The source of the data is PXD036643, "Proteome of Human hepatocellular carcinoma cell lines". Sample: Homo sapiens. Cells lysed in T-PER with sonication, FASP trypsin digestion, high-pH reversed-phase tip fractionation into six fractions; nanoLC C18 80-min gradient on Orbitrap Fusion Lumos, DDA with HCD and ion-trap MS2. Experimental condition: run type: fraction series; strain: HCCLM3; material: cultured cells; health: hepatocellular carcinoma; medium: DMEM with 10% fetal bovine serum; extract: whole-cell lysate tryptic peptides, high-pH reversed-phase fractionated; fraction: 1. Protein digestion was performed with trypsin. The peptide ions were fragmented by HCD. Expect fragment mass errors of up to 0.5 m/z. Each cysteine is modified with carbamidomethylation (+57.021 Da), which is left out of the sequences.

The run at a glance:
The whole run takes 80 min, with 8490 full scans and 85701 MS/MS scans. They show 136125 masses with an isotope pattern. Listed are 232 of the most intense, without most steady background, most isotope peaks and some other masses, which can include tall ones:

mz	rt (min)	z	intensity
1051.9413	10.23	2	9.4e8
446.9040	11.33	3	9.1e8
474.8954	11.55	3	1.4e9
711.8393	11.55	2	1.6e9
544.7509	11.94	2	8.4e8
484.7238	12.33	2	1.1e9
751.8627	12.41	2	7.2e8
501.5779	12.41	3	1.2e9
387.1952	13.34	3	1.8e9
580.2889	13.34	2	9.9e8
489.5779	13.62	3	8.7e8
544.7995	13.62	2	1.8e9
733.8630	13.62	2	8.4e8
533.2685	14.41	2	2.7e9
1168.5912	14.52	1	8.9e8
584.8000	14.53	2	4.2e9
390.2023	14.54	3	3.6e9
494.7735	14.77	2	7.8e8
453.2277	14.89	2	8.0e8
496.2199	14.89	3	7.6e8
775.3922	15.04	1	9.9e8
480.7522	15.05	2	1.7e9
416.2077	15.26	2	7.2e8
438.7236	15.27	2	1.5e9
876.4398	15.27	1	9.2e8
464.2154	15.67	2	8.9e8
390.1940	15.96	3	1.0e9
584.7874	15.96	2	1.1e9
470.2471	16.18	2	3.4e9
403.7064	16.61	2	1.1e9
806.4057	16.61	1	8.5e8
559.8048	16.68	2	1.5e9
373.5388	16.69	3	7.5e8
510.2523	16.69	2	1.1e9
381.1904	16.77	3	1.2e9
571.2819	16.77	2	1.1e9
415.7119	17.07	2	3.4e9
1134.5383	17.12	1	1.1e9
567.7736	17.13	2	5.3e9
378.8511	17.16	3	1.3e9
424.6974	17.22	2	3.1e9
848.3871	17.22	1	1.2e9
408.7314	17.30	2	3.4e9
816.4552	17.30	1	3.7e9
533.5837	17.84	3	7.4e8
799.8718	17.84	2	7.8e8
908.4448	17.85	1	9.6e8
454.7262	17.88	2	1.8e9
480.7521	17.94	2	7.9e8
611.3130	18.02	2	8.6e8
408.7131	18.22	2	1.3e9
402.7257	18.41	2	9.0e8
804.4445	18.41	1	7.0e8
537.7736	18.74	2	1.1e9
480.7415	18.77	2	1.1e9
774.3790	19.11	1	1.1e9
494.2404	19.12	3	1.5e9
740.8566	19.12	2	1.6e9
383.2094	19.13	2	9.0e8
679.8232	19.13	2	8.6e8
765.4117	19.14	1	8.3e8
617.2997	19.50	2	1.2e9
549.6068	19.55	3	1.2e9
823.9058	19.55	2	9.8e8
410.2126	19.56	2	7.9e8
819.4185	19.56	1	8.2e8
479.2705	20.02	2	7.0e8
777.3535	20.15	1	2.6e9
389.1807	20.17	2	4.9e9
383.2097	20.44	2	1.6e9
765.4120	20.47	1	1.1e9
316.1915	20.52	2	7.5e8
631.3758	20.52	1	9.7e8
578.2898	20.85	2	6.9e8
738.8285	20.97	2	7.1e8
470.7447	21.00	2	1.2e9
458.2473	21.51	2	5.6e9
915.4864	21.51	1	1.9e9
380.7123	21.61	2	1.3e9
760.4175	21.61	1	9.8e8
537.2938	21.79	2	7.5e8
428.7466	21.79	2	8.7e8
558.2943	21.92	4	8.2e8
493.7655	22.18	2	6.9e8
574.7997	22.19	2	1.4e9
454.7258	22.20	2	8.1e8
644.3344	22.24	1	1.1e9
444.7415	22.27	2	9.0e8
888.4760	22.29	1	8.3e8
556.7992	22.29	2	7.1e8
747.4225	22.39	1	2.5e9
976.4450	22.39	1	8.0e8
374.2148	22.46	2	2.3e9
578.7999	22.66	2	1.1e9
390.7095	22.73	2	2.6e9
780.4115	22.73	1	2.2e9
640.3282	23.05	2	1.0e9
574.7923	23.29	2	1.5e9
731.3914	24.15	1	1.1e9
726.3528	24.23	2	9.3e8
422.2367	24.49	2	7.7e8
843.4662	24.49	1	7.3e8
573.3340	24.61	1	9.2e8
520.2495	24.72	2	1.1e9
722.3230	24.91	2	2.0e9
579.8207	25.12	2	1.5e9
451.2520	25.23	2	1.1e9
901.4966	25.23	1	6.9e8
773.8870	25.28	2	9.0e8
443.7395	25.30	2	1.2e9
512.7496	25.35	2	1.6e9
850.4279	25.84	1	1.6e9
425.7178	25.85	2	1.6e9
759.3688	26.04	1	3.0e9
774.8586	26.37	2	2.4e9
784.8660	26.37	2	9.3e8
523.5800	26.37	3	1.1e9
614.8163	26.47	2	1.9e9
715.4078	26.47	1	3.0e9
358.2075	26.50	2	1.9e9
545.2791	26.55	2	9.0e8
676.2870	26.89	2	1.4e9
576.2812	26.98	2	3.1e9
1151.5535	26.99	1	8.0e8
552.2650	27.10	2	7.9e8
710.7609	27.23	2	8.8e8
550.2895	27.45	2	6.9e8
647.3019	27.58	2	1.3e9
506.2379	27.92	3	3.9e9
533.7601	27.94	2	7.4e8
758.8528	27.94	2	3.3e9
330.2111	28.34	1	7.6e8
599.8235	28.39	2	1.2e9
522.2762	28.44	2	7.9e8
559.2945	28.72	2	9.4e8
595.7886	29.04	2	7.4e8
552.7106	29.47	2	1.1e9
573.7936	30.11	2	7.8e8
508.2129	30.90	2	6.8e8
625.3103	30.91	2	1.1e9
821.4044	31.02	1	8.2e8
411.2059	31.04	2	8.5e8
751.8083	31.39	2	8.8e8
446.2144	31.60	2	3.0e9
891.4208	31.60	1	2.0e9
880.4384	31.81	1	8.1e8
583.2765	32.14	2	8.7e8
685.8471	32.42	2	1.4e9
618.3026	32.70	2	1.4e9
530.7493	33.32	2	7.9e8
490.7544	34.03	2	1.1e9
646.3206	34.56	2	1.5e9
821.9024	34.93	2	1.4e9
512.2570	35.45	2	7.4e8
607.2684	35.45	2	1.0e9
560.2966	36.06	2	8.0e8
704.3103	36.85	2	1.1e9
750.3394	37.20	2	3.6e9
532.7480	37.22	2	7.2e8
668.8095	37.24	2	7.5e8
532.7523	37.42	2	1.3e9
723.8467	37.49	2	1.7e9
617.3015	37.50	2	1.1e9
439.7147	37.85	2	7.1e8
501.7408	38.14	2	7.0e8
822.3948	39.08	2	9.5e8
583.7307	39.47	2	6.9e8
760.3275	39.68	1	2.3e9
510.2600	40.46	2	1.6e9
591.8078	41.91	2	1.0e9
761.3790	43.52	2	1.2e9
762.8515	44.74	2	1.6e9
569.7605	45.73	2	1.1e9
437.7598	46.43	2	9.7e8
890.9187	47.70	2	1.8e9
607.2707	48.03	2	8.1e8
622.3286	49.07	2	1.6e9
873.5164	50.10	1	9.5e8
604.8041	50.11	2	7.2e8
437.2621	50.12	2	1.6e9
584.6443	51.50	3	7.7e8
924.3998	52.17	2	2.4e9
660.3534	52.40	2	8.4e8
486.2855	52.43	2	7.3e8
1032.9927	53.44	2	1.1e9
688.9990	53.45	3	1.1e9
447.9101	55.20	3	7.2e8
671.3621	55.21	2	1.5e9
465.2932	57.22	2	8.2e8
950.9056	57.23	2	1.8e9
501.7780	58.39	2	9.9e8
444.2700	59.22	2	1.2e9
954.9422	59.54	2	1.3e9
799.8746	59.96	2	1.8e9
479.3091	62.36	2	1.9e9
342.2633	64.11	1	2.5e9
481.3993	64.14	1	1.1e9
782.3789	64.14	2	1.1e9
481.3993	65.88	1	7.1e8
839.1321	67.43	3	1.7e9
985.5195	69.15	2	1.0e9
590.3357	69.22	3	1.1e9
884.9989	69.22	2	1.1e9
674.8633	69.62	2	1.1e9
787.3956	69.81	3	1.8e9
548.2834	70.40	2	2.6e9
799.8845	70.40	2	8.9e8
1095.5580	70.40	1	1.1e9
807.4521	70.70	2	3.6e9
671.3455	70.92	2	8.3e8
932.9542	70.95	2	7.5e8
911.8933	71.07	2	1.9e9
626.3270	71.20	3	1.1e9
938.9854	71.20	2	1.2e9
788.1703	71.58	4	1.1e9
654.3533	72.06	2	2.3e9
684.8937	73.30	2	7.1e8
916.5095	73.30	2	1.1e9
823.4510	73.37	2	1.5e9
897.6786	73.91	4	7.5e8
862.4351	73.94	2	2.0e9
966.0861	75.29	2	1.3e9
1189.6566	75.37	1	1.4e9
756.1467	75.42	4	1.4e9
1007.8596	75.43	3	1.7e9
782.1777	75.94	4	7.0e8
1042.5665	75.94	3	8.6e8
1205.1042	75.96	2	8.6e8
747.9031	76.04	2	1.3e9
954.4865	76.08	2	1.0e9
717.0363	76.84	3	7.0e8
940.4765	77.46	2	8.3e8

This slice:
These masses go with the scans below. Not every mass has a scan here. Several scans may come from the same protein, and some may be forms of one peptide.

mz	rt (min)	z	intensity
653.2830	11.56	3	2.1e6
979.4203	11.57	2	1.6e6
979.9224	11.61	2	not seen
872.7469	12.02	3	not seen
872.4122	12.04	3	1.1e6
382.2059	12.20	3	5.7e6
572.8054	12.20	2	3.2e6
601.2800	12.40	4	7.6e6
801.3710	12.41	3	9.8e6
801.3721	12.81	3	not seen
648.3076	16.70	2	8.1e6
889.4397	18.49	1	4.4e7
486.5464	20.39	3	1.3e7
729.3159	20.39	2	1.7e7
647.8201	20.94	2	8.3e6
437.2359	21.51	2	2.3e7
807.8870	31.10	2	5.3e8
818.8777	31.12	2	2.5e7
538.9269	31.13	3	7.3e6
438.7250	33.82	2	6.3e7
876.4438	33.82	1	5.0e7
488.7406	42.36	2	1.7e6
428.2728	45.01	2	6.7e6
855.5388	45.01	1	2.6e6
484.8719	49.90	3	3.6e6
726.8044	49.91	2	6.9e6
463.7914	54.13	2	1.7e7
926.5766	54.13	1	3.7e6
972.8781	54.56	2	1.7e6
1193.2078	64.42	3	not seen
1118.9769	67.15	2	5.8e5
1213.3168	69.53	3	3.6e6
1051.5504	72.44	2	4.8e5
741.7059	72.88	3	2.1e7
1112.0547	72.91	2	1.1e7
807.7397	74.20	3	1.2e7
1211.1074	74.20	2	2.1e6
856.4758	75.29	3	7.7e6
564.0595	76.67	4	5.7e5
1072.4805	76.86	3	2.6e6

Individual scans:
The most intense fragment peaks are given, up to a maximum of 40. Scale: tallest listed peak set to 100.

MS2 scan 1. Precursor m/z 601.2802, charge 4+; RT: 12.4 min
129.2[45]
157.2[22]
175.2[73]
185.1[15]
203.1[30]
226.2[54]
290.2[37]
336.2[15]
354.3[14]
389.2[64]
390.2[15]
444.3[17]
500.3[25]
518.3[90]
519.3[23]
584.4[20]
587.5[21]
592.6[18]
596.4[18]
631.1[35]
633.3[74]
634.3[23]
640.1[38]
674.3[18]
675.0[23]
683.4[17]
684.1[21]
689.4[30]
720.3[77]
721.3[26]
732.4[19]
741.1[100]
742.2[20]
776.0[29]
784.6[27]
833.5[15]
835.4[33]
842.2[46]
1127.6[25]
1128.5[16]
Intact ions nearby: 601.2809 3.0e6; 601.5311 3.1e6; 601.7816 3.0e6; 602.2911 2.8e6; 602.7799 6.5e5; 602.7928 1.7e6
Fragment matches:
m/z 175.2: y1 +R
m/z 290.2: y2 +D
m/z 389.2: y3 +V
m/z 518.3: y4 +E
m/z 633.3: y5 +D
m/z 720.3: y6 +S
m/z 835.4: y7 +D
m/z 226.2: b2 +KP
m/z 354.3: b3 +K
m/z 596.4: b11++
m/z 640.1: b12++ +S
m/z 683.4: b13++ +S
m/z 741.1: b14++ +D
m/z 784.6: b15++ +S
m/z 842.2: b16++ +D
m/z 157.2: y1-H2O
m/z 500.3: y4-H2O
m/z 336.2: b3-H2O
m/z 587.5: b11-H2O++
m/z 631.1: b12-H2O++
m/z 674.3: b13-H2O++
m/z 390.2: y3 isotope
m/z 519.3: y4 isotope
m/z 634.3: y5 isotope
m/z 721.3: y6 isotope
Suggested sequence: KPKPERPPSSSSSDSDSDEVDR (secure, 99%)
From: Hepatoma-derived growth factor-related protein 2 (HDGFL2, Q7Z4V5)

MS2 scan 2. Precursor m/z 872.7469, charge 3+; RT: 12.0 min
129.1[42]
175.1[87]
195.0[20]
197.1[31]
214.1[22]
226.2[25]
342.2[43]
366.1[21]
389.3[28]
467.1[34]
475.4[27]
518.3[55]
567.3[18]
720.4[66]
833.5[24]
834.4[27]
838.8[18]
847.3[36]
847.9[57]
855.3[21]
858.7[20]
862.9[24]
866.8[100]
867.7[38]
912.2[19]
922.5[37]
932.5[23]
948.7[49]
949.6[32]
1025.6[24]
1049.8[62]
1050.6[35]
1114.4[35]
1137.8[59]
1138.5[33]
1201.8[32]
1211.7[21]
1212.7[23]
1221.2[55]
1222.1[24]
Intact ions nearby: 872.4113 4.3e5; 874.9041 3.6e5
Fragment matches:
m/z 175.1: y1 +R
m/z 389.3: y3 +VD
m/z 195.0: y3++
m/z 518.3: y4 +E
m/z 720.4: y6 +SD
m/z 922.5: y8 +SD
m/z 912.2: y17++
m/z 1137.8: y21++
m/z 1201.8: y22++ +K
m/z 214.1: b2 +GR
m/z 342.2: b3 +K
m/z 567.3: b5 +PK
m/z 475.4: b8++ +PER
m/z 847.9: b16++
m/z 948.7: b18++ +SD
m/z 1049.8: b20++ +SD
m/z 1114.4: b21++ +E
m/z 1221.2: b23++ +VD
m/z 197.1: b2-NH3
m/z 932.5: b8-NH3
m/z 838.8: b16-H2O++ or b16-NH3++
m/z 1212.7: b11-H2O or b23-NH3++
m/z 866.8: precursor-H2O+++
Suggested sequence: GRKPKPERPPSSSSSDSDSDEVDR isolated at M+1 (probable, 90%)
From: Hepatoma-derived growth factor-related protein 2 (HDGFL2, Q7Z4V5)

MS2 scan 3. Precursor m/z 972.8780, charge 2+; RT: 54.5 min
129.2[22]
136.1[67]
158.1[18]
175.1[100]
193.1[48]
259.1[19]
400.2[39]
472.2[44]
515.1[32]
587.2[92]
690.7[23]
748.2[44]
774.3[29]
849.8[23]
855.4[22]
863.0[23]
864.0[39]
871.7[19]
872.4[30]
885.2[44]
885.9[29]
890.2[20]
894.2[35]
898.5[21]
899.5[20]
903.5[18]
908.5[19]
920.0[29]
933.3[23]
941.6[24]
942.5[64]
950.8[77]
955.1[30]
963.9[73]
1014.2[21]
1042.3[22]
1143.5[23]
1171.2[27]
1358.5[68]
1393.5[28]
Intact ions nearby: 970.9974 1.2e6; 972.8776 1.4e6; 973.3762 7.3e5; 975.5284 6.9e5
Fragment matches:
m/z 175.1: y1 +R
m/z 774.3: y6
m/z 903.5: y7 +E
m/z 1358.5: y10 +YYE
m/z 863.0: y13++ +ND[+21.9819]D
m/z 472.2: b4
m/z 587.2: b5 +D
m/z 1042.3: b8 +YYE
m/z 1171.2: b9 +E
m/z 158.1: y1-NH3
m/z 259.1: y2-NH3
m/z 193.1: a2
m/z 1143.5: a9
m/z 1393.5: a11
m/z 963.9: precursor-H2O++
m/z 136.1: imm(Y)
Suggested sequence: GYNDDYYEESYFTTR and a sodium ion in place of a proton (+21.982 Da), position not fixed by the fragments (uncertain, 40%)
From: Emerin (EMD, P50402), if the peptide is right

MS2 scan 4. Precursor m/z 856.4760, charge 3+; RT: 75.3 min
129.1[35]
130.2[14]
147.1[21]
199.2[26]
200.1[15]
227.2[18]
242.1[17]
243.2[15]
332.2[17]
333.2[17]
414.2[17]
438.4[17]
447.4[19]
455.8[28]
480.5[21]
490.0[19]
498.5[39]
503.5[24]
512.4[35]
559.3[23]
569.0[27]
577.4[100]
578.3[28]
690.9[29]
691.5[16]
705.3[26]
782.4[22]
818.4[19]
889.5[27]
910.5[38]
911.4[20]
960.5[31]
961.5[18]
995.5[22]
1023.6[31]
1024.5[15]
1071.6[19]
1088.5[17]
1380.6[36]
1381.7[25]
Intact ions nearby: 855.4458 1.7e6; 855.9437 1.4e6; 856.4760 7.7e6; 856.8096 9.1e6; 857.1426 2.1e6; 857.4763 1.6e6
Fragment matches:
m/z 147.1: y1 +K
m/z 333.2: y3 +SV
m/z 577.4: y5 +PF
m/z 705.3: y6 +K
m/z 818.4: y7 +L
m/z 889.5: y8 +A
m/z 960.5: y9 +A
m/z 1088.5: y10 +Q
m/z 414.2: b3 +EKR
m/z 782.4: b7
m/z 910.5: b8 +Q
m/z 455.8: b8++
m/z 1023.6: b9 +L
m/z 512.4: b9++
m/z 569.0: b10++ +L
m/z 1380.6: b12 +ED
m/z 690.9: b12++
m/z 129.1: y1-H2O
m/z 559.3: y5-H2O
m/z 1071.6: y10-NH3
m/z 995.5: a9
m/z 578.3: y5 isotope
m/z 911.4: b8 isotope
m/z 961.5: y9 isotope
m/z 1024.5: b9 isotope
m/z 1381.7: b12 isotope
Suggested sequence: EKRPEAAQLLEDVQAALKPFSVK (secure, 98%)
From: Cysteine--tRNA ligase, cytoplasmic (CARS1, P49589)

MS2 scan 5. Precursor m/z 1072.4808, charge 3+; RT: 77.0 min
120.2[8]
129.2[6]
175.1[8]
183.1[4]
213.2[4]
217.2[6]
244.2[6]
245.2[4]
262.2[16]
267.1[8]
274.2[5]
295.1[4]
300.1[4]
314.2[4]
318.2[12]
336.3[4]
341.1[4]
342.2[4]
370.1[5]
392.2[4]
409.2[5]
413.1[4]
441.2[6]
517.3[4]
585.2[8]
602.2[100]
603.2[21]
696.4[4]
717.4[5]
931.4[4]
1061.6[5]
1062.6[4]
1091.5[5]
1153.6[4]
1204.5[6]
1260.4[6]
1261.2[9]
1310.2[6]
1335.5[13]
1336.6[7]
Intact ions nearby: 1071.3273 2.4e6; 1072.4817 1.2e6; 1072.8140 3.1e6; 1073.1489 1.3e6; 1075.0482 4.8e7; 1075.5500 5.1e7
Fragment matches:
m/z 175.1: y1 +R
m/z 262.2: y2 +S
m/z 602.2: y5 +PNE
m/z 717.4: y6 +D
m/z 931.4: y8 +TI
m/z 1091.5: y9 +C
m/z 1335.5: y11 +PF
m/z 1153.6: y20++
m/z 1310.2: y23++ +VLT
m/z 336.3: b3 +STF
m/z 696.4: b6 +FNV
m/z 244.2: y2-H2O
m/z 585.2: y5-NH3
m/z 318.2: b3-H2O
m/z 120.2: imm(F)
m/z 603.2: y5 isotope
m/z 1336.6: y11 isotope
Suggested sequence: STFFNVLTNSQASAENFPFCTIDPNESR + a sodium ion in place of a proton (+21.982 Da) (site open) (uncertain, 40%)
From: Obg-like ATPase 1 (OLA1, Q9NTK5), if the peptide is right

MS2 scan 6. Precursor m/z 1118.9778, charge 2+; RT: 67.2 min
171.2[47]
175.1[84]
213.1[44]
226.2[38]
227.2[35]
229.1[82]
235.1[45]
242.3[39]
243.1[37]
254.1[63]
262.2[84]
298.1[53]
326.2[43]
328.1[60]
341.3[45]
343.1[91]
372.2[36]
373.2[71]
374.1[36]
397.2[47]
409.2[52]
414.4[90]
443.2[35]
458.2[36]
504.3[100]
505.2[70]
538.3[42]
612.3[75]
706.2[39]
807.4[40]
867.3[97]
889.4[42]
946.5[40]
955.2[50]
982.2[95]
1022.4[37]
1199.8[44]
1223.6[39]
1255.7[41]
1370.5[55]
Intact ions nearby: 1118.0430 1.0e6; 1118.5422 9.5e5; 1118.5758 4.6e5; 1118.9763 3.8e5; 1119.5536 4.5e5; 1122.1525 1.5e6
Fragment matches:
m/z 175.1: y1 +R
m/z 409.2: y3 +SF
m/z 538.3: y4 +E
m/z 867.3: y7 +AEE
m/z 213.1: b2 +VI
m/z 328.1: b3 +D
m/z 612.3: b5 +FD[+21.9819]
m/z 1255.7: b11
m/z 1370.5: b12 +D
Suggested sequence: VIDFDENTALDDAEEESFR with a sodium ion in place of a proton (+21.982 Da); the site is not settled (uncertain, 40%)
From: Reticulocalbin-2 (RCN2, Q14257), if the peptide is right

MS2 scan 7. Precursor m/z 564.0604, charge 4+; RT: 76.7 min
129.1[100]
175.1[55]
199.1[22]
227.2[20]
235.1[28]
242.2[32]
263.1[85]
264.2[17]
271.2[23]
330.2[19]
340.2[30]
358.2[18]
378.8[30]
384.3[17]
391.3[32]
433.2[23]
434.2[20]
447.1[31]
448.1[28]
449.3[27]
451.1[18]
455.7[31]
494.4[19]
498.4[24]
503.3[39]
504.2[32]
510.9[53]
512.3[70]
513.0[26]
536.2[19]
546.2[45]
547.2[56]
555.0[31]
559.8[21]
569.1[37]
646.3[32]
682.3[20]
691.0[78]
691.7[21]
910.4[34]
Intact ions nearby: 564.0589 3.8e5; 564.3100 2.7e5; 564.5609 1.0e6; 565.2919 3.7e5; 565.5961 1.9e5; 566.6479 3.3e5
Relative to scan 4, the neutral mass is about 314.19 Da lighter. The peaks in common include that scan's b8, b8++, b9++, b10++ and b12++. Shifted by that mass: that scan's y5 to 263.1 (y2 here), y6 to 391.3 (y3 here), y7 to 504.2 (y4 here), y9 to 646.3 (y6 here).
Fragment matches:
m/z 263.1: y2 +PF
m/z 391.3: y3 +K
m/z 504.2: y4 +L
m/z 646.3: y6 +AA
m/z 910.4: b8
m/z 455.7: b8++
m/z 512.3: b9++ +L
m/z 569.1: b10++ +L
m/z 691.0: b12++ +ED
m/z 682.3: b12-NH3++ or b12-H2O++
Suggested sequence: EKRPEAAQLLEDVQAALKPF (secure, 99%)
From: Cysteine--tRNA ligase, cytoplasmic (CARS1, P49589)

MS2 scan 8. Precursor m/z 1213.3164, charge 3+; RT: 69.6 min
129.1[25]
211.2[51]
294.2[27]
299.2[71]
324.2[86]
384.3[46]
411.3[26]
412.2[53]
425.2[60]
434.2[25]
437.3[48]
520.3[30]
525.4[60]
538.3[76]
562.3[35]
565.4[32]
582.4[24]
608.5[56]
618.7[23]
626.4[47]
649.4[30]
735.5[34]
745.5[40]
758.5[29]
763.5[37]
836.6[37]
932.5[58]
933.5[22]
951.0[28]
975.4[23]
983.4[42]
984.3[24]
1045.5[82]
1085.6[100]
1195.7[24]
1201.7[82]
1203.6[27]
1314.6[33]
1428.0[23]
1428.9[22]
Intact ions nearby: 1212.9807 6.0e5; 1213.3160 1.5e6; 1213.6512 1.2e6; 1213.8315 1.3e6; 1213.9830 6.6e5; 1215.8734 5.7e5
Fragment matches: no assignments
Suggested sequence: none found

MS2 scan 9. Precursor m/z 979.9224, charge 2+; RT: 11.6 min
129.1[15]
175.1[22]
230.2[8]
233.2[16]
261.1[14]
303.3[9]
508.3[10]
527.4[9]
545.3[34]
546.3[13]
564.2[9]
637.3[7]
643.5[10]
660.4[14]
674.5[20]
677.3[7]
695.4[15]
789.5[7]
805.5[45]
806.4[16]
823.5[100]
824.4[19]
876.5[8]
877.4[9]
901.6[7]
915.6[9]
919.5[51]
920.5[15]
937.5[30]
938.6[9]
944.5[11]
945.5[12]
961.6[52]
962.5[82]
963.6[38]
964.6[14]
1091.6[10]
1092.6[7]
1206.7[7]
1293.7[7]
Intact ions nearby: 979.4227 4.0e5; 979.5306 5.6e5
Fragment matches:
m/z 175.1: y1 +R
m/z 303.3: y2 +K
m/z 674.5: y6
m/z 789.5: y7 +D
m/z 876.5: y8 +S
m/z 963.6: y9 +S
m/z 1091.6: y10 +K
m/z 1206.7: y11 +D
m/z 1293.7: y12 +S
m/z 261.1: b2 +ME
m/z 945.5: y9-H2O
m/z 233.2: a2
m/z 637.3: a6
m/z 964.6: y9 isotope
m/z 1092.6: y10 isotope
Suggested sequence: MESDSDSDKSSDNSGLKR isolated at M+1 (secure, 99%)
From: Hepatoma-derived growth factor-related protein 2 (HDGFL2, Q7Z4V5)

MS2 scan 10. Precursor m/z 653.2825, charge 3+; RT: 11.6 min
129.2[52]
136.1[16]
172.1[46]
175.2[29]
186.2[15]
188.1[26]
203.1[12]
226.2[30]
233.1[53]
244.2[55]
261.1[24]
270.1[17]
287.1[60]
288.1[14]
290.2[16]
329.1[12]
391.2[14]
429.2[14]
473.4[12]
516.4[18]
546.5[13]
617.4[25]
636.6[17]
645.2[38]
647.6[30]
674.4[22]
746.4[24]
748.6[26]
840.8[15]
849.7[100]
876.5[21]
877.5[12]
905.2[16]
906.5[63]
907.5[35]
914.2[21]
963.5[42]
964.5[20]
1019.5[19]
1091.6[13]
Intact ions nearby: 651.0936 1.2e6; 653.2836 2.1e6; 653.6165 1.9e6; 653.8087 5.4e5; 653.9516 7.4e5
Fragment matches:
m/z 175.2: y1 +R
m/z 473.4: y4 +GLK
m/z 674.4: y6 +NS
m/z 876.5: y8 +SD
m/z 963.5: y9 +S
m/z 1091.6: y10 +K
m/z 546.5: y10++
m/z 748.6: y14++
m/z 849.7: y16++ +SD
m/z 914.2: y17++ +E
m/z 261.1: b2 +ME
m/z 233.1: a2
m/z 877.5: y8 isotope
m/z 964.5: y9 isotope
Suggested sequence: MESDSDSDKSSDNSGLKR (secure, 99%)
From: Hepatoma-derived growth factor-related protein 2 (HDGFL2, Q7Z4V5)

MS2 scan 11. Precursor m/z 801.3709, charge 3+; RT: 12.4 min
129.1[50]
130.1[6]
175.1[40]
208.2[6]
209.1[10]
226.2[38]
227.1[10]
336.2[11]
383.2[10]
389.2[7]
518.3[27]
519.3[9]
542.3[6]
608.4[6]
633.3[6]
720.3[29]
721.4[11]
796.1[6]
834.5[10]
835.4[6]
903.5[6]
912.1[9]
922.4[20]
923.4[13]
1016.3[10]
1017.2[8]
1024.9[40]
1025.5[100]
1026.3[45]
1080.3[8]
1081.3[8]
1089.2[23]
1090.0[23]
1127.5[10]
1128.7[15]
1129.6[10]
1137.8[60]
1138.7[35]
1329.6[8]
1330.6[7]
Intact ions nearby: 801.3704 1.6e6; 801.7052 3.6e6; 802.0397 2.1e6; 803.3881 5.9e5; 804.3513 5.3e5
Same neutral mass as scan 1, at another charge and at about the same time. Recurring here: scan 1's b2, y1, y3, y4, y5 and y6.
Fragment matches:
m/z 175.1: y1 +R
m/z 389.2: y3 +VD
m/z 518.3: y4 +E
m/z 633.3: y5 +D
m/z 720.3: y6 +S
m/z 922.4: y8 +SD
m/z 912.1: y17++
m/z 608.4: y17+++
m/z 1024.9: y19++ +PE
m/z 1089.2: y20++ +K
m/z 1137.8: y21++ +P
m/z 226.2: b2 +KP
m/z 1128.7: y21-H2O++
m/z 208.2: b2-H2O
m/z 209.1: b2-NH3
m/z 336.2: b3-H2O
m/z 519.3: y4 isotope
m/z 721.4: y6 isotope
m/z 923.4: y8 isotope
Suggested sequence: KPKPERPPSSSSSDSDSDEVDR (secure, 99%)
From: Hepatoma-derived growth factor-related protein 2 (HDGFL2, Q7Z4V5)

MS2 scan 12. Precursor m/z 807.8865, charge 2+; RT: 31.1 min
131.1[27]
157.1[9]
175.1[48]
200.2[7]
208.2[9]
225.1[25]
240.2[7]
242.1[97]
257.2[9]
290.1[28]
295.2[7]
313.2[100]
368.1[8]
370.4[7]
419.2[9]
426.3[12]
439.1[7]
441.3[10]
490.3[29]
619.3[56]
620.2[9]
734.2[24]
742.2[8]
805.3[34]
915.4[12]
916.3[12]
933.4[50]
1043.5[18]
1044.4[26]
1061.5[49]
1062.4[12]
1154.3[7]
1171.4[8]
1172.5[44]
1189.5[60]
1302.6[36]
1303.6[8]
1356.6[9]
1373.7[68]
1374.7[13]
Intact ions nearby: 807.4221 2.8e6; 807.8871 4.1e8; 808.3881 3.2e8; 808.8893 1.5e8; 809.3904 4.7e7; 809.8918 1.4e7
Fragment matches:
m/z 175.1: y1 +R
m/z 290.1: y2 +D
m/z 419.2: y3 +E
m/z 490.3: y4 +A
m/z 619.3: y5 +E
m/z 734.2: y6 +D
m/z 805.3: y7 +A
m/z 933.4: y8 +Q
m/z 1061.5: y9 +Q
m/z 1189.5: y10 +Q
m/z 1302.6: y11 +L
m/z 1373.7: y12 +A
m/z 242.1: b2 +IQ
m/z 313.2: b3 +A
m/z 426.3: b4 +L
m/z 157.1: y1-H2O
m/z 915.4: y8-H2O
m/z 916.3: y8-NH3
m/z 1043.5: y9-H2O
m/z 1044.4: y9-NH3
m/z 1171.4: y10-H2O
m/z 1172.5: y10-NH3
m/z 1356.6: y12-NH3
m/z 225.1: b2-NH3
m/z 295.2: b3-H2O
m/z 620.2: y5 isotope
m/z 1062.4: y9 isotope
m/z 1303.6: y11 isotope
m/z 1374.7: y12 isotope
Suggested sequence: IQALQQQADEAEDR (secure, 99%)
From: Tropomyosin alpha-4 chain (TPM4, P67936)

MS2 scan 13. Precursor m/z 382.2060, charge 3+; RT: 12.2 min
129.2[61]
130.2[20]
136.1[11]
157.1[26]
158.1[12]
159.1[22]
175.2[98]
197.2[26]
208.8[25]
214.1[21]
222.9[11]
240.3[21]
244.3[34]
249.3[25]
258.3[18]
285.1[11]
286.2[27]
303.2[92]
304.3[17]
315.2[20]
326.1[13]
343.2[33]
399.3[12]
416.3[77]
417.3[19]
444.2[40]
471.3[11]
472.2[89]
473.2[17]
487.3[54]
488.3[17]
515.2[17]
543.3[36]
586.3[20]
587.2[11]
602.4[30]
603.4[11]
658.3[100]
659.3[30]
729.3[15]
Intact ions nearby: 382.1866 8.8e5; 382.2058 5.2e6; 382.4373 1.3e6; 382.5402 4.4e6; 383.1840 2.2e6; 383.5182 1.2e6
Fragment matches:
m/z 175.2: y1 +R
m/z 303.2: y2 +K
m/z 416.3: y3 +L
m/z 208.8: y3++
m/z 487.3: y4 +A
m/z 244.3: y4++
m/z 602.4: y5 +D
m/z 214.1: b2 +GR
m/z 343.2: b3 +E
m/z 472.2: b4 +E
m/z 543.3: b5 +A
m/z 658.3: b6 +D
m/z 729.3: b7 +A
m/z 157.1: y1-H2O
m/z 286.2: y2-NH3
m/z 399.3: y3-NH3
m/z 326.1: b3-NH3
m/z 315.2: a3
m/z 417.3: y3 isotope
m/z 473.2: b4 isotope
m/z 488.3: y4 isotope
m/z 603.4: y5 isotope
m/z 659.3: b6 isotope
Suggested sequence: GREEADALKR (secure, 99%)
From: Protein FAM83G (FAM83G, A6ND36)

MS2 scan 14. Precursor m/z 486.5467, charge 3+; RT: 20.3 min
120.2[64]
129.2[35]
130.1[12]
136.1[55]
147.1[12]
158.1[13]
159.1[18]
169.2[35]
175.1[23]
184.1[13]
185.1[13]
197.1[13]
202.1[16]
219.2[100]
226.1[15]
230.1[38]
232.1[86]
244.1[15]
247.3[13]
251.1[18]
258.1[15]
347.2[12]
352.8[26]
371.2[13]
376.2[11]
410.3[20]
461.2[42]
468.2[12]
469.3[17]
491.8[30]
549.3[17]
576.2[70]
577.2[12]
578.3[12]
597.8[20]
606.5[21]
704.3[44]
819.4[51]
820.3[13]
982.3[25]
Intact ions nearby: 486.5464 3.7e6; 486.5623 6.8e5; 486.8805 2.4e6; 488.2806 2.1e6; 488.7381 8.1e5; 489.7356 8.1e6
Fragment matches:
m/z 175.1: y1 +R
m/z 232.1: y2 +G
m/z 347.2: y3 +D
m/z 461.2: y4 +N
m/z 576.2: y5 +D
m/z 704.3: y6 +K
m/z 352.8: y6++
m/z 819.4: y7 +D
m/z 410.3: y7++
m/z 982.3: y8 +Y
m/z 491.8: y8++
m/z 549.3: y9++ +D
m/z 606.5: y10++ +N
m/z 247.3: b2 +FV
m/z 158.1: y1-NH3
m/z 219.2: a2
m/z 120.2: imm(F)
m/z 136.1: imm(Y)
m/z 577.2: y5 isotope
m/z 820.3: y7 isotope
Suggested sequence: FVNDYDKDNDGR (secure, 99%)
From: Reticulocalbin-2 (RCN2, Q14257)

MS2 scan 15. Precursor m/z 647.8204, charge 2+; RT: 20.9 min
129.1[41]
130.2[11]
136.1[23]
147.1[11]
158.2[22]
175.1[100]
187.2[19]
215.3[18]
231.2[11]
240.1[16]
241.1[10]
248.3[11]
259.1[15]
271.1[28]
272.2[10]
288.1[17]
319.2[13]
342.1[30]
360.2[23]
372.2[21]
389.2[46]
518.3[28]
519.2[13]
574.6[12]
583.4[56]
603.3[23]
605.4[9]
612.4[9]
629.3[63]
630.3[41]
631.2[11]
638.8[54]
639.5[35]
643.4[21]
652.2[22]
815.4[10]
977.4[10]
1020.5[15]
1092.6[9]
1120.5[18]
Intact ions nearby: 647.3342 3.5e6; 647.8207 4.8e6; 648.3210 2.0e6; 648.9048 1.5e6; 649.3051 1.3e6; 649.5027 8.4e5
Fragment matches:
m/z 175.1: y1 +R
m/z 643.4: y6
m/z 815.4: y8 +GD
m/z 583.4: y11++ +KAE[+21.9819]
m/z 652.2: b6
m/z 1120.5: b11
m/z 158.2: y1-NH3
m/z 271.1: y2-H2O
m/z 1020.5: y10-NH3
m/z 240.1: b2-H2O
m/z 1092.6: a11
m/z 638.8: precursor-H2O++
Suggested sequence: EKAEGDVAALNR with a sodium ion in place of a proton (+21.982 Da) (unlocalised) (uncertain, 40%)
From: Tropomyosin alpha-4 chain (TPM4, P67936), if the peptide is right

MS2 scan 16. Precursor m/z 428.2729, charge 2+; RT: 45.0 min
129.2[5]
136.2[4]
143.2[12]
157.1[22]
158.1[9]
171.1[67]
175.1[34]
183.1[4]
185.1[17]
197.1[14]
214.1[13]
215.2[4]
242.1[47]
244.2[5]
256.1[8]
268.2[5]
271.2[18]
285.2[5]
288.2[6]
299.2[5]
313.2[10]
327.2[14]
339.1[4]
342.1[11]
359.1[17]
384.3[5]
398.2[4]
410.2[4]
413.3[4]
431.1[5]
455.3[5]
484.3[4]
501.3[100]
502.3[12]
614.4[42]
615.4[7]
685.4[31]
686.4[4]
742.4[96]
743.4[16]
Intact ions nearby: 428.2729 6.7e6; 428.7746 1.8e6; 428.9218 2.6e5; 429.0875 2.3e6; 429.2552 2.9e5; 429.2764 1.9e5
Fragment matches:
m/z 175.1: y1 +R
m/z 288.2: y2 +L
m/z 359.1: y3 +A
m/z 501.3: y5 +AA
m/z 614.4: y6 +L
m/z 685.4: y7 +A
m/z 742.4: y8 +G
m/z 171.1: b2 +LG
m/z 242.1: b3 +A
m/z 157.1: y1-H2O
m/z 271.2: y2-NH3
m/z 342.1: y3-NH3
m/z 413.3: y4-NH3
m/z 484.3: y5-NH3
m/z 143.2: a2
m/z 214.1: a3
m/z 327.2: a4
m/z 502.3: y5 isotope
m/z 615.4: y6 isotope
m/z 686.4: y7 isotope
m/z 743.4: y8 isotope
Suggested sequence: LGALAAALR (secure, 99%)
From: 2'-5'-oligoadenylate synthase 3 (OAS3, Q9Y6K5)

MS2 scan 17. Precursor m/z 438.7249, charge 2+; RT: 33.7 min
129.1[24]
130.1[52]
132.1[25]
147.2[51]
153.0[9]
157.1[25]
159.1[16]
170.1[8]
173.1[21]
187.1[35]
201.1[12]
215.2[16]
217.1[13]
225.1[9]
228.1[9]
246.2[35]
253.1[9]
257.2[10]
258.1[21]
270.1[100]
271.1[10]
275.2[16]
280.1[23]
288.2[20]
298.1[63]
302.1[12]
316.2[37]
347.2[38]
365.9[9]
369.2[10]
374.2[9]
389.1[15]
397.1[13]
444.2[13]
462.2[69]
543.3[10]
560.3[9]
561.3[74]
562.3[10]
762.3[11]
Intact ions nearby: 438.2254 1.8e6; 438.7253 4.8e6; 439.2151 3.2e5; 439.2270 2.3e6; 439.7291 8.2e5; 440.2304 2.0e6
Fragment matches:
m/z 147.2: y1 +K
m/z 389.1: y3 +KN
m/z 561.3: y5 +AT
m/z 374.2: y7++ +AD
m/z 201.1: b2 +EA
m/z 316.2: b3 +D
m/z 129.1: y1-H2O
m/z 543.3: y5-H2O
m/z 298.1: b3-H2O
m/z 369.2: b4-H2O
m/z 173.1: a2
m/z 288.2: a3
m/z 562.3: y5 isotope
Suggested sequence: EADATKNK (probable, 90%)
From: Dedicator of cytokinesis protein 7 (DOCK7, Q96N67)

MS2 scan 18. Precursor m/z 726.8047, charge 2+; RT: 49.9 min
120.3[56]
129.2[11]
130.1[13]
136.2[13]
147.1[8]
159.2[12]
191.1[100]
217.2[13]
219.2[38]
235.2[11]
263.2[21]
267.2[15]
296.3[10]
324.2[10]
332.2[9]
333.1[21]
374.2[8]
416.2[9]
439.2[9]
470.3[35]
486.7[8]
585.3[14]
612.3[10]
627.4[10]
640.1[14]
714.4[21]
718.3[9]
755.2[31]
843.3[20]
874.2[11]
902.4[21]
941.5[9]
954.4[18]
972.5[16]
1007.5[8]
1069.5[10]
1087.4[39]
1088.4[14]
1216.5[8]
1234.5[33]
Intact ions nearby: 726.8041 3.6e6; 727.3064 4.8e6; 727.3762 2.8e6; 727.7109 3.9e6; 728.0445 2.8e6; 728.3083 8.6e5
Fragment matches:
m/z 147.1: y1 +K
m/z 333.1: y2 +W
m/z 470.3: y3 +H
m/z 585.3: y4 +D
m/z 714.4: y5 +E
m/z 843.3: y6 +E
m/z 972.5: y7 +E
m/z 486.7: y7++
m/z 1087.4: y8 +D
m/z 1234.5: y9 +F
m/z 219.2: b2 +AF
m/z 129.2: y1-H2O
m/z 130.1: y1-NH3
m/z 954.4: y7-H2O
m/z 1069.5: y8-H2O
m/z 1216.5: y9-H2O
m/z 191.1: a2
m/z 120.3: imm(F)
m/z 159.2: imm(W)
m/z 1088.4: y8 isotope
Suggested sequence: AFFDEEEDHWK (secure, 99%)
From: Kinesin-like protein KIF3B (KIF3B, O15066)

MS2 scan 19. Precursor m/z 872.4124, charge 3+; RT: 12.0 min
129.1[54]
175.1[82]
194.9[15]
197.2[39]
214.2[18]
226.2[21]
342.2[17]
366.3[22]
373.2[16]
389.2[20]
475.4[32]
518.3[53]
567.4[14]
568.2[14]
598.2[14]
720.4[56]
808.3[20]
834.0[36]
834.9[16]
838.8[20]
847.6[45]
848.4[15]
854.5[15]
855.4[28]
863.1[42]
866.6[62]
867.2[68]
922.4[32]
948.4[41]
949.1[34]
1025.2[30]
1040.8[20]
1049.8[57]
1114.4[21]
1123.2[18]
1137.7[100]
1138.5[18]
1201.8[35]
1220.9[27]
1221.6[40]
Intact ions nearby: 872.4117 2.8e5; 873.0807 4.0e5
Compared with scan 1, this peptide measures about 213.12 Da heavier. Shared peaks include scan 1's y1, y3, y4 and y6. Moved by the same mass, divided by the ion's charge: that scan's b3 to 567.4 (b5 here), b14++ to 847.6 (b16++ here), b16++ to 948.4 (b18++ here).
Fragment matches:
m/z 175.1: y1 +R
m/z 389.2: y3 +VD
m/z 518.3: y4 +E
m/z 720.4: y6 +SD
m/z 922.4: y8 +SD
m/z 834.0: y16++
m/z 1025.2: y19++ +PER
m/z 1137.7: y21++ +PK
m/z 1201.8: y22++ +K
m/z 214.2: b2 +GR
m/z 342.2: b3 +K
m/z 567.4: b5 +PK
m/z 475.4: b8++ +PER
m/z 847.6: b16++
m/z 948.4: b18++ +SD
m/z 1049.8: b20++ +SD
m/z 1114.4: b21++ +E
m/z 1220.9: b23++ +VD
m/z 1040.8: b20-H2O++
m/z 838.8: b16-H2O++ or b16-NH3++
m/z 866.6: precursor-H2O+++
Suggested sequence: GRKPKPERPPSSSSSDSDSDEVDR (probable, 90%)
From: Hepatoma-derived growth factor-related protein 2 (HDGFL2, Q7Z4V5)

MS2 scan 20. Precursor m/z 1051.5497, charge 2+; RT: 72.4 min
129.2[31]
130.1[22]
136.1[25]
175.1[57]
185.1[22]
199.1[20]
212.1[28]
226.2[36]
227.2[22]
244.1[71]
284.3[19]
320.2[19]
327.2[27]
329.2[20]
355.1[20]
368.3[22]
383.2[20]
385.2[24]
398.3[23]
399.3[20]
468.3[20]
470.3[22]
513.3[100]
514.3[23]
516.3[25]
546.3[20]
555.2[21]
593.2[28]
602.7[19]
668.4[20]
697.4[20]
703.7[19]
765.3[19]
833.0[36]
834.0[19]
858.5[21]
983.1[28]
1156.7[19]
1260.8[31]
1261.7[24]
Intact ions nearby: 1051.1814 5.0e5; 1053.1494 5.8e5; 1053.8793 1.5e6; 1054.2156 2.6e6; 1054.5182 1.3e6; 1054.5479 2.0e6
Fragment matches:
m/z 244.1: y2 +PK
m/z 470.3: y4 +PE
m/z 593.2: b6
m/z 129.2: y1-H2O
m/z 226.2: y2-H2O
Suggested sequence: ADVIHGCLHSIMALLPEPK isolated at M+1 (uncertain, 55%); else LAVADLEKQRDCSQDLLK (outside chance, 10%)
From: Maestro heat-like repeat-containing protein family member 1 (MROH1, Q8NDA8), if the peptide is right

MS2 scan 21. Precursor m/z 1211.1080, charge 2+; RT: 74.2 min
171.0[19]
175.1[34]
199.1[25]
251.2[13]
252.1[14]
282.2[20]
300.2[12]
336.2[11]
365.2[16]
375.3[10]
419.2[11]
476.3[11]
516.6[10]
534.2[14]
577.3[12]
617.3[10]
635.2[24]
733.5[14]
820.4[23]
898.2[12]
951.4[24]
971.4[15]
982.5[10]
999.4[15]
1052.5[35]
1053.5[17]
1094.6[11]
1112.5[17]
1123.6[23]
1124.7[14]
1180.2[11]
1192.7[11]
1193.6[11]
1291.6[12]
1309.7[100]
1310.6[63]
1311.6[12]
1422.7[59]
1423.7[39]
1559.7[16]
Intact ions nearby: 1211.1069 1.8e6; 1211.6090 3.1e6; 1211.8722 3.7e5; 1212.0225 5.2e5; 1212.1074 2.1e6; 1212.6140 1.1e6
Fragment matches:
m/z 175.1: y1 +R
m/z 375.3: y3 +SL
m/z 476.3: y4 +T
m/z 577.3: y5 +T
m/z 733.5: y7 +GV
m/z 820.4: y8 +S
m/z 951.4: y9 +M
m/z 1052.5: y10 +T
m/z 1123.6: y11 +A
m/z 1309.7: y13 +VS
m/z 1422.7: y14 +L
m/z 1559.7: y15 +H
m/z 199.1: b2 +TP
m/z 300.2: b3 +T
m/z 635.2: b6 +YGD
m/z 999.4: b9 +LNH
m/z 1112.5: b10 +L
m/z 1291.6: y13-H2O
m/z 282.2: b3-H2O
m/z 617.3: b6-H2O
m/z 982.5: b9-NH3
m/z 1094.6: b10-H2O
m/z 171.0: a2
m/z 971.4: a9
m/z 1053.5: y10 isotope
m/z 1124.7: y11 isotope
m/z 1310.6: y13 isotope
m/z 1423.7: y14 isotope
Suggested sequence: TPTYGDLNHLVSATMSGVTTSLR (secure, 99%)
From: Tubulin beta-3 chain (TUBB3, Q13509) (or a close relative)

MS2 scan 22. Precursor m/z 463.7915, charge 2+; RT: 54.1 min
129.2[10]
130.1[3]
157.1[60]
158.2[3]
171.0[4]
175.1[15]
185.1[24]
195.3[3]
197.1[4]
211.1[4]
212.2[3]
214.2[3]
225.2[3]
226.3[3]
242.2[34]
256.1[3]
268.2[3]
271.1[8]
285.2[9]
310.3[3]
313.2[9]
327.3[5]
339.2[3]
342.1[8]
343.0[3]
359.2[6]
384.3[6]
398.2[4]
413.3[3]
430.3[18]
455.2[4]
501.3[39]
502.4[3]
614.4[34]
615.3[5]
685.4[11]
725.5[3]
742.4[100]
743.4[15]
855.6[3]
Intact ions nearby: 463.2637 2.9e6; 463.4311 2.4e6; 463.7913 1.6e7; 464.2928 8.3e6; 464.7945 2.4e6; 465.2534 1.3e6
Against scan 16, the neutral mass is about 71.04 Da heavier. Recurring here: that scan's y1, y3, y5, y6, y7 and y8. Moved by the same mass: that scan's b2 to 242.2 (b3 here), b3 to 313.2 (b4 here).
Fragment matches:
m/z 175.1: y1 +R
m/z 359.2: y3 +AL
m/z 430.3: y4 +A
m/z 501.3: y5 +A
m/z 614.4: y6 +L
m/z 685.4: y7 +A
m/z 742.4: y8 +G
m/z 855.6: y9 +L
m/z 185.1: b2 +AL
m/z 242.2: b3 +G
m/z 313.2: b4 +A
m/z 271.1: y2-NH3
m/z 725.5: y8-NH3
m/z 214.2: a3
m/z 285.2: a4
m/z 398.2: a5
m/z 157.1: a2 or y1-H2O
m/z 502.4: y5 isotope
m/z 615.3: y6 isotope
m/z 743.4: y8 isotope
Suggested sequence: ALGALAAALR (secure, 99%)
From: 2'-5'-oligoadenylate synthase 3 (OAS3, Q9Y6K5)

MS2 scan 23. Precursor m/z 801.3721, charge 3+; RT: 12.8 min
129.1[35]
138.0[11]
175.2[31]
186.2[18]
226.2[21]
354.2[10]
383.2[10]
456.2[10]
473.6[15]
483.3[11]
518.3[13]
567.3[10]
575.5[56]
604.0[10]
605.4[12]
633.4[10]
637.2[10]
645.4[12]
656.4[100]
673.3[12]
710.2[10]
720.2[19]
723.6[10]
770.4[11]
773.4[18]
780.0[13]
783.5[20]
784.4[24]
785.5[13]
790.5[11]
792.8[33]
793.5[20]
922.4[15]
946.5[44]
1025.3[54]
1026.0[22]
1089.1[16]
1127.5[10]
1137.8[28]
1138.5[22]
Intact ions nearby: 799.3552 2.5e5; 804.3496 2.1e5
The same neutral mass as scan 1, in a different charge state and at about the same time. Recurring here: that scan's b2, b3, b15++, y1, y4 and y5.
Fragment matches:
m/z 175.2: y1 +R
m/z 518.3: y4 +EVD
m/z 633.4: y5 +D
m/z 922.4: y8 +SDS
m/z 1025.3: y19++
m/z 1089.1: y20++ +K
m/z 1137.8: y21++ +P
m/z 226.2: b2 +KP
m/z 354.2: b3 +K
m/z 456.2: b13+++
m/z 784.4: b15++ +DS
Suggested sequence: KPKPERPPSSSSSDSDSDEVDR (probable, 90%)
From: Hepatoma-derived growth factor-related protein 2 (HDGFL2, Q7Z4V5)

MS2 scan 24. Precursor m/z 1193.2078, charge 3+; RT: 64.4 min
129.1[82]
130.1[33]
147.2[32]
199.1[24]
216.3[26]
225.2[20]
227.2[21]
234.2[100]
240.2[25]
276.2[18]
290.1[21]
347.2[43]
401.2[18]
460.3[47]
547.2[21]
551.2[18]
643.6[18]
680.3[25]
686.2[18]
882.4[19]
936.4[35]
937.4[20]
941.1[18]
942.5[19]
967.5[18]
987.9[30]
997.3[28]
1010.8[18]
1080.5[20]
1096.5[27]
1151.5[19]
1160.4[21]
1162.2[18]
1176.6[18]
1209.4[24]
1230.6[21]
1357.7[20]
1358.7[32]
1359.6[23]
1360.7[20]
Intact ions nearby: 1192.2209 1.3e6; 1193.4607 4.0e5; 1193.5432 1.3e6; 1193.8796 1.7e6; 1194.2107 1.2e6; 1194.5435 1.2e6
Fragment matches: no assignments
Suggested sequence: none found

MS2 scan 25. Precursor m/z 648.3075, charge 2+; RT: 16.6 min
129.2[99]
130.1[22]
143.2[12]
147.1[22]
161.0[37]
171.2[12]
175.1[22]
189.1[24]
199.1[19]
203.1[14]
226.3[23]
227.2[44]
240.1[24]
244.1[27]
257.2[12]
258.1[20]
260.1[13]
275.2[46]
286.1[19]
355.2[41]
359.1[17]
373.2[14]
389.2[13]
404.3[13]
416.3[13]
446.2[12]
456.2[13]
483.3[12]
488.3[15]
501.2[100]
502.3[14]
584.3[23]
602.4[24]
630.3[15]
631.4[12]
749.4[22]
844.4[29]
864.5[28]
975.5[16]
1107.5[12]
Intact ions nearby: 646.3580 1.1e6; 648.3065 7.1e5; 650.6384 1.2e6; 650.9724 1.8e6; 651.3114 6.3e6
Fragment matches:
m/z 147.1: y1 +K
m/z 275.2: y2 +K
m/z 404.3: y3 +E
m/z 501.2: y4 +P
m/z 602.4: y5 +T
m/z 749.4: y6 +F
m/z 864.5: y7 +D
m/z 1107.5: y9 +DQ
m/z 189.1: b2 +TS
m/z 129.2: y1-H2O
m/z 257.2: y2-H2O
m/z 258.1: y2-NH3
m/z 483.3: y4-H2O
m/z 584.3: y5-H2O
m/z 975.5: y8-NH3
m/z 171.2: b2-H2O
m/z 286.1: b3-H2O
m/z 161.0: a2
m/z 502.3: y4 isotope
Suggested sequence: TSDQDFTPEKK (secure, 99%)
From: Hepatoma-derived growth factor-related protein 2 (HDGFL2, Q7Z4V5)

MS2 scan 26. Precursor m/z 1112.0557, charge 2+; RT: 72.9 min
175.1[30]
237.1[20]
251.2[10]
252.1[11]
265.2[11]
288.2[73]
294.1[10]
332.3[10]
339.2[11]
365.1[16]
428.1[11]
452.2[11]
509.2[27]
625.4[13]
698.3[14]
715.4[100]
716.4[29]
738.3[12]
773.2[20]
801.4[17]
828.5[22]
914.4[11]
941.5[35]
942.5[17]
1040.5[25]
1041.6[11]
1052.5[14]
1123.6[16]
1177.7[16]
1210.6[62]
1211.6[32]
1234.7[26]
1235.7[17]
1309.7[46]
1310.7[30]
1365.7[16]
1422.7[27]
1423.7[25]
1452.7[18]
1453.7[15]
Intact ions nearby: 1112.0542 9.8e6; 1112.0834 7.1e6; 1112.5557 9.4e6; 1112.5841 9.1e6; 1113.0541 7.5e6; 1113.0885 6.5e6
Against scan 21, this peptide measures about 198.10 Da lighter. Shared peaks include that scan's y1, y10, y11, y13 and y14. Moved by the same mass: scan 21's b9 to 801.4 (b7 here), b10 to 914.4 (b8 here).
Fragment matches:
m/z 175.1: y1 +R
m/z 288.2: y2 +L
m/z 1052.5: y10
m/z 1123.6: y11 +A
m/z 1210.6: y12 +S
m/z 1309.7: y13 +V
m/z 1422.7: y14 +L
m/z 265.2: b2 +TY
m/z 801.4: b7
m/z 914.4: b8 +L
m/z 715.4: y7-H2O
m/z 828.5: y16-H2O++
m/z 237.1: a2
m/z 294.1: a3
m/z 1211.6: y12 isotope
m/z 1310.7: y13 isotope
m/z 1423.7: y14 isotope
Suggested sequence: TYGDLNHLVSATMSGVTTSLR (probable, 90%)
From: Tubulin beta-3 chain (TUBB3, Q13509) (or a close relative)

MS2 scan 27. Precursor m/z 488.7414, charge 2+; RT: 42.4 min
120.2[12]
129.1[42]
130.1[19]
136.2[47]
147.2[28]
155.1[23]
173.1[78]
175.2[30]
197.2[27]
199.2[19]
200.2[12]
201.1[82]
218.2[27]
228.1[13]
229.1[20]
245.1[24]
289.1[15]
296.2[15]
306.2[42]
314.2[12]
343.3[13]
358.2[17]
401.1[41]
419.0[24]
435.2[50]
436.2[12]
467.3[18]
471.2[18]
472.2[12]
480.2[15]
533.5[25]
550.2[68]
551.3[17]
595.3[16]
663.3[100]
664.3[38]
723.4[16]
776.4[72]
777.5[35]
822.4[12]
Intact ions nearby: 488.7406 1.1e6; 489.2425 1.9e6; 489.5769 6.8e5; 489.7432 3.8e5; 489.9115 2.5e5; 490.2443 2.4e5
Fragment matches:
m/z 175.2: y1 +R
m/z 306.2: y2 +M
m/z 435.2: y3 +E
m/z 550.2: y4 +D
m/z 663.3: y5 +L
m/z 776.4: y6 +I
m/z 201.1: b2 +AE
m/z 314.2: b3 +I
m/z 289.1: y2-NH3
m/z 296.2: b3-H2O
m/z 173.1: a2
m/z 436.2: y3 isotope
m/z 551.3: y4 isotope
m/z 664.3: y5 isotope
m/z 777.5: y6 isotope
Suggested sequence: AEILDEMR (secure, 99%)
From: 2'-5'-oligoadenylate synthase 3 (OAS3, Q9Y6K5)

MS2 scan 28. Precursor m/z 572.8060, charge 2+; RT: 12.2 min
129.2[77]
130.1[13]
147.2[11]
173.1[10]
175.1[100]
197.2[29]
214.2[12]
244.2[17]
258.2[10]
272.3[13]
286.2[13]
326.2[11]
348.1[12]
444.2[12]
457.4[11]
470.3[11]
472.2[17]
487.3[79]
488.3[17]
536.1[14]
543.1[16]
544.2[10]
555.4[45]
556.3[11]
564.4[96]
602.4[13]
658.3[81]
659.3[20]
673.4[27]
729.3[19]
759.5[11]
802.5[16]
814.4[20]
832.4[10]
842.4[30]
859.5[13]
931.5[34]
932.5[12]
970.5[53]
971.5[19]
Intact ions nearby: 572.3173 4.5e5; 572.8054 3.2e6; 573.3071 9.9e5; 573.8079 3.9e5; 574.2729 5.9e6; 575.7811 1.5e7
Same neutral mass as scan 13, in a different charge state and at about the same time. Recurring here: that scan's b2, b4, b6, b7, y1, y4 and y5.
Fragment matches:
m/z 175.1: y1 +R
m/z 487.3: y4 +ALK
m/z 602.4: y5 +D
m/z 673.4: y6 +A
m/z 802.5: y7 +E
m/z 931.5: y8 +E
m/z 214.2: b2 +GR
m/z 472.2: b4 +EE
m/z 272.3: b5++ +A
m/z 658.3: b6 +D
m/z 729.3: b7 +A
m/z 842.4: b8 +L
m/z 970.5: b9 +K
m/z 286.2: y2-NH3
m/z 470.3: y4-NH3
m/z 457.4: y8-H2O++
m/z 197.2: b2-NH3
m/z 326.2: b3-NH3
m/z 444.2: a4
m/z 814.4: a8
m/z 488.3: y4 isotope
m/z 659.3: b6 isotope
m/z 932.5: y8 isotope
m/z 971.5: b9 isotope
Suggested sequence: GREEADALKR (secure, 99%)
From: Protein FAM83G (FAM83G, A6ND36)

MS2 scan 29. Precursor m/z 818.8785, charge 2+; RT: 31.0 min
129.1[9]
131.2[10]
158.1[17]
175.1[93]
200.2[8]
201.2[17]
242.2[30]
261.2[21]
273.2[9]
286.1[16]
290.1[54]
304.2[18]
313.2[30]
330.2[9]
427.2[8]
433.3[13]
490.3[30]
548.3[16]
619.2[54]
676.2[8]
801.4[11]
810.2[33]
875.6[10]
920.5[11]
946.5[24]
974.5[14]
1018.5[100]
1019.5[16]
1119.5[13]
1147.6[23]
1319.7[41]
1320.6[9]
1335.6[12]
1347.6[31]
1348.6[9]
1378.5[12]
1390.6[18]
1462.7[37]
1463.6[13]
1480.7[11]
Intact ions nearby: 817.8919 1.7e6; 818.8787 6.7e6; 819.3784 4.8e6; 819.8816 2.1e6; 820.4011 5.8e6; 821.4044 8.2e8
Relative to scan 12, the neutral mass is about 21.98 Da heavier. Shared peaks include that scan's b2, b3, y1, y2, y4 and y5.
Fragment matches:
m/z 175.1: y1 +R
m/z 290.1: y2 +D
m/z 490.3: y4 +AE
m/z 619.2: y5 +E
m/z 242.2: b2 +IQ
m/z 313.2: b3 +A
m/z 1018.5: b9
m/z 1147.6: b10 +E
m/z 1347.6: b12 +AE
m/z 1462.7: b13 +D
m/z 158.1: y1-NH3
m/z 273.2: y2-NH3
m/z 1378.5: y12-NH3
m/z 1119.5: a10
m/z 1319.7: a12
m/z 810.2: precursor-H2O++
m/z 1019.5: b9 isotope
m/z 1348.6: b12 isotope
m/z 1463.6: b13 isotope
Suggested sequence: IQALQQQADEAEDR with a sodium ion in place of a proton (+21.982 Da) (unlocalised) (probable, 90%)
From: Tropomyosin alpha-4 chain (TPM4, P67936)

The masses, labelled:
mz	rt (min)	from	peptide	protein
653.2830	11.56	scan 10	MESDSDSDKSSDNSGLKR	HDGFL2
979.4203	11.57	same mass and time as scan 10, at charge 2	MESDSDSDKSSDNSGLKR	HDGFL2
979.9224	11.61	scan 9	MESDSDSDKSSDNSGLKR isolated at M+1	HDGFL2
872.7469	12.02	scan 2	GRKPKPERPPSSSSSDSDSDEVDR isolated at M+1	HDGFL2
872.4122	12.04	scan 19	GRKPKPERPPSSSSSDSDSDEVDR	HDGFL2
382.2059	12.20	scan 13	GREEADALKR	FAM83G
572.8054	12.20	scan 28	GREEADALKR	FAM83G
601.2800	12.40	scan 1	KPKPERPPSSSSSDSDSDEVDR	HDGFL2
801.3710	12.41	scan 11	KPKPERPPSSSSSDSDSDEVDR	HDGFL2
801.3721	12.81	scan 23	KPKPERPPSSSSSDSDSDEVDR	HDGFL2
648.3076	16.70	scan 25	TSDQDFTPEKK	HDGFL2
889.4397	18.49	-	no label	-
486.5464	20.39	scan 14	FVNDYDKDNDGR	RCN2
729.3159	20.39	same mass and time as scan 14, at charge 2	FVNDYDKDNDGR	RCN2
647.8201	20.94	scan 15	EKAEGDVAALNR with a sodium ion in place of a proton (+21.982 Da); the site is not settled (only a guess)	TPM4, if the peptide is right
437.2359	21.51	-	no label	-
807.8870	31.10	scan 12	IQALQQQADEAEDR	TPM4
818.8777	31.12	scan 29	IQALQQQADEAEDR with a sodium ion in place of a proton (+21.982 Da); the site is not settled	TPM4
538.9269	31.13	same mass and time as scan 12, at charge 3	IQALQQQADEAEDR	TPM4
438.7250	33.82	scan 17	EADATKNK	DOCK7
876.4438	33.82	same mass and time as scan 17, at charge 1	EADATKNK	DOCK7
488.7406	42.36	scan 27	AEILDEMR	OAS3
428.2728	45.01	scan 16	LGALAAALR	OAS3
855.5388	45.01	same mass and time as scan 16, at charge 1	LGALAAALR	OAS3
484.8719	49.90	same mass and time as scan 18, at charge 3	AFFDEEEDHWK	KIF3B
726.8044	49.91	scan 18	AFFDEEEDHWK	KIF3B
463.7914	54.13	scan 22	ALGALAAALR	OAS3
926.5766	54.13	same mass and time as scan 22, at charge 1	ALGALAAALR	OAS3
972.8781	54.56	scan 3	GYNDDYYEESYFTTR plus a sodium ion in place of a proton (+21.982 Da), site not determined (only a guess)	EMD, if the peptide is right
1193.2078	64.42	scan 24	no label	-
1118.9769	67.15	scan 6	VIDFDENTALDDAEEESFR and a sodium ion in place of a proton (+21.982 Da), position not fixed by the fragments (only a guess)	RCN2, if the peptide is right
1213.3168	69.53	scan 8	no label	-
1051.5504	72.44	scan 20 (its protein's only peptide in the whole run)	ADVIHGCLHSIMALLPEPK isolated at M+1 (uncertain)	MROH1, if the peptide is right (rests on one peptide)
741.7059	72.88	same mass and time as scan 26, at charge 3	TYGDLNHLVSATMSGVTTSLR	TUBB3 (or a close relative)
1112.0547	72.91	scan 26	TYGDLNHLVSATMSGVTTSLR	TUBB3 (or a close relative)
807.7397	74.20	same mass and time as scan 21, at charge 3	TPTYGDLNHLVSATMSGVTTSLR	TUBB3 (or a close relative)
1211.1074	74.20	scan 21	TPTYGDLNHLVSATMSGVTTSLR	TUBB3 (or a close relative)
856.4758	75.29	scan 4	EKRPEAAQLLEDVQAALKPFSVK	CARS1
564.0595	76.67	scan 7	EKRPEAAQLLEDVQAALKPF	CARS1
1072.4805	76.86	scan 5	STFFNVLTNSQASAENFPFCTIDPNESR + a sodium ion in place of a proton (+21.982 Da) (site open) (only a guess)	OLA1, if the peptide is right

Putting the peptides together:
- Scans 1, 2, 9, 10, 11, 19, 23 and 25: 4 peptides of Hepatoma-derived growth factor-related protein 2 (HDGFL2, Q7Z4V5). These scans cover residues 140-157, 199-209 and 289-312 of its 671 residues.
- Scans 4 and 7: 2 peptides of Cysteine--tRNA ligase, cytoplasmic (CARS1, P49589). These scans cover residues 117-139 of its 748 residues.
- Scans 16, 22 and 27: 3 peptides of 2'-5'-oligoadenylate synthase 3 (OAS3, Q9Y6K5). These scans cover residues 32-41 and 494-501 of its 1087 residues.
- Scans 21 and 26: 2 peptides of Tubulin beta-3 chain (TUBB3, Q13509). These scans cover residues 219-241 of its 450 residues. Each could also come from a close relative.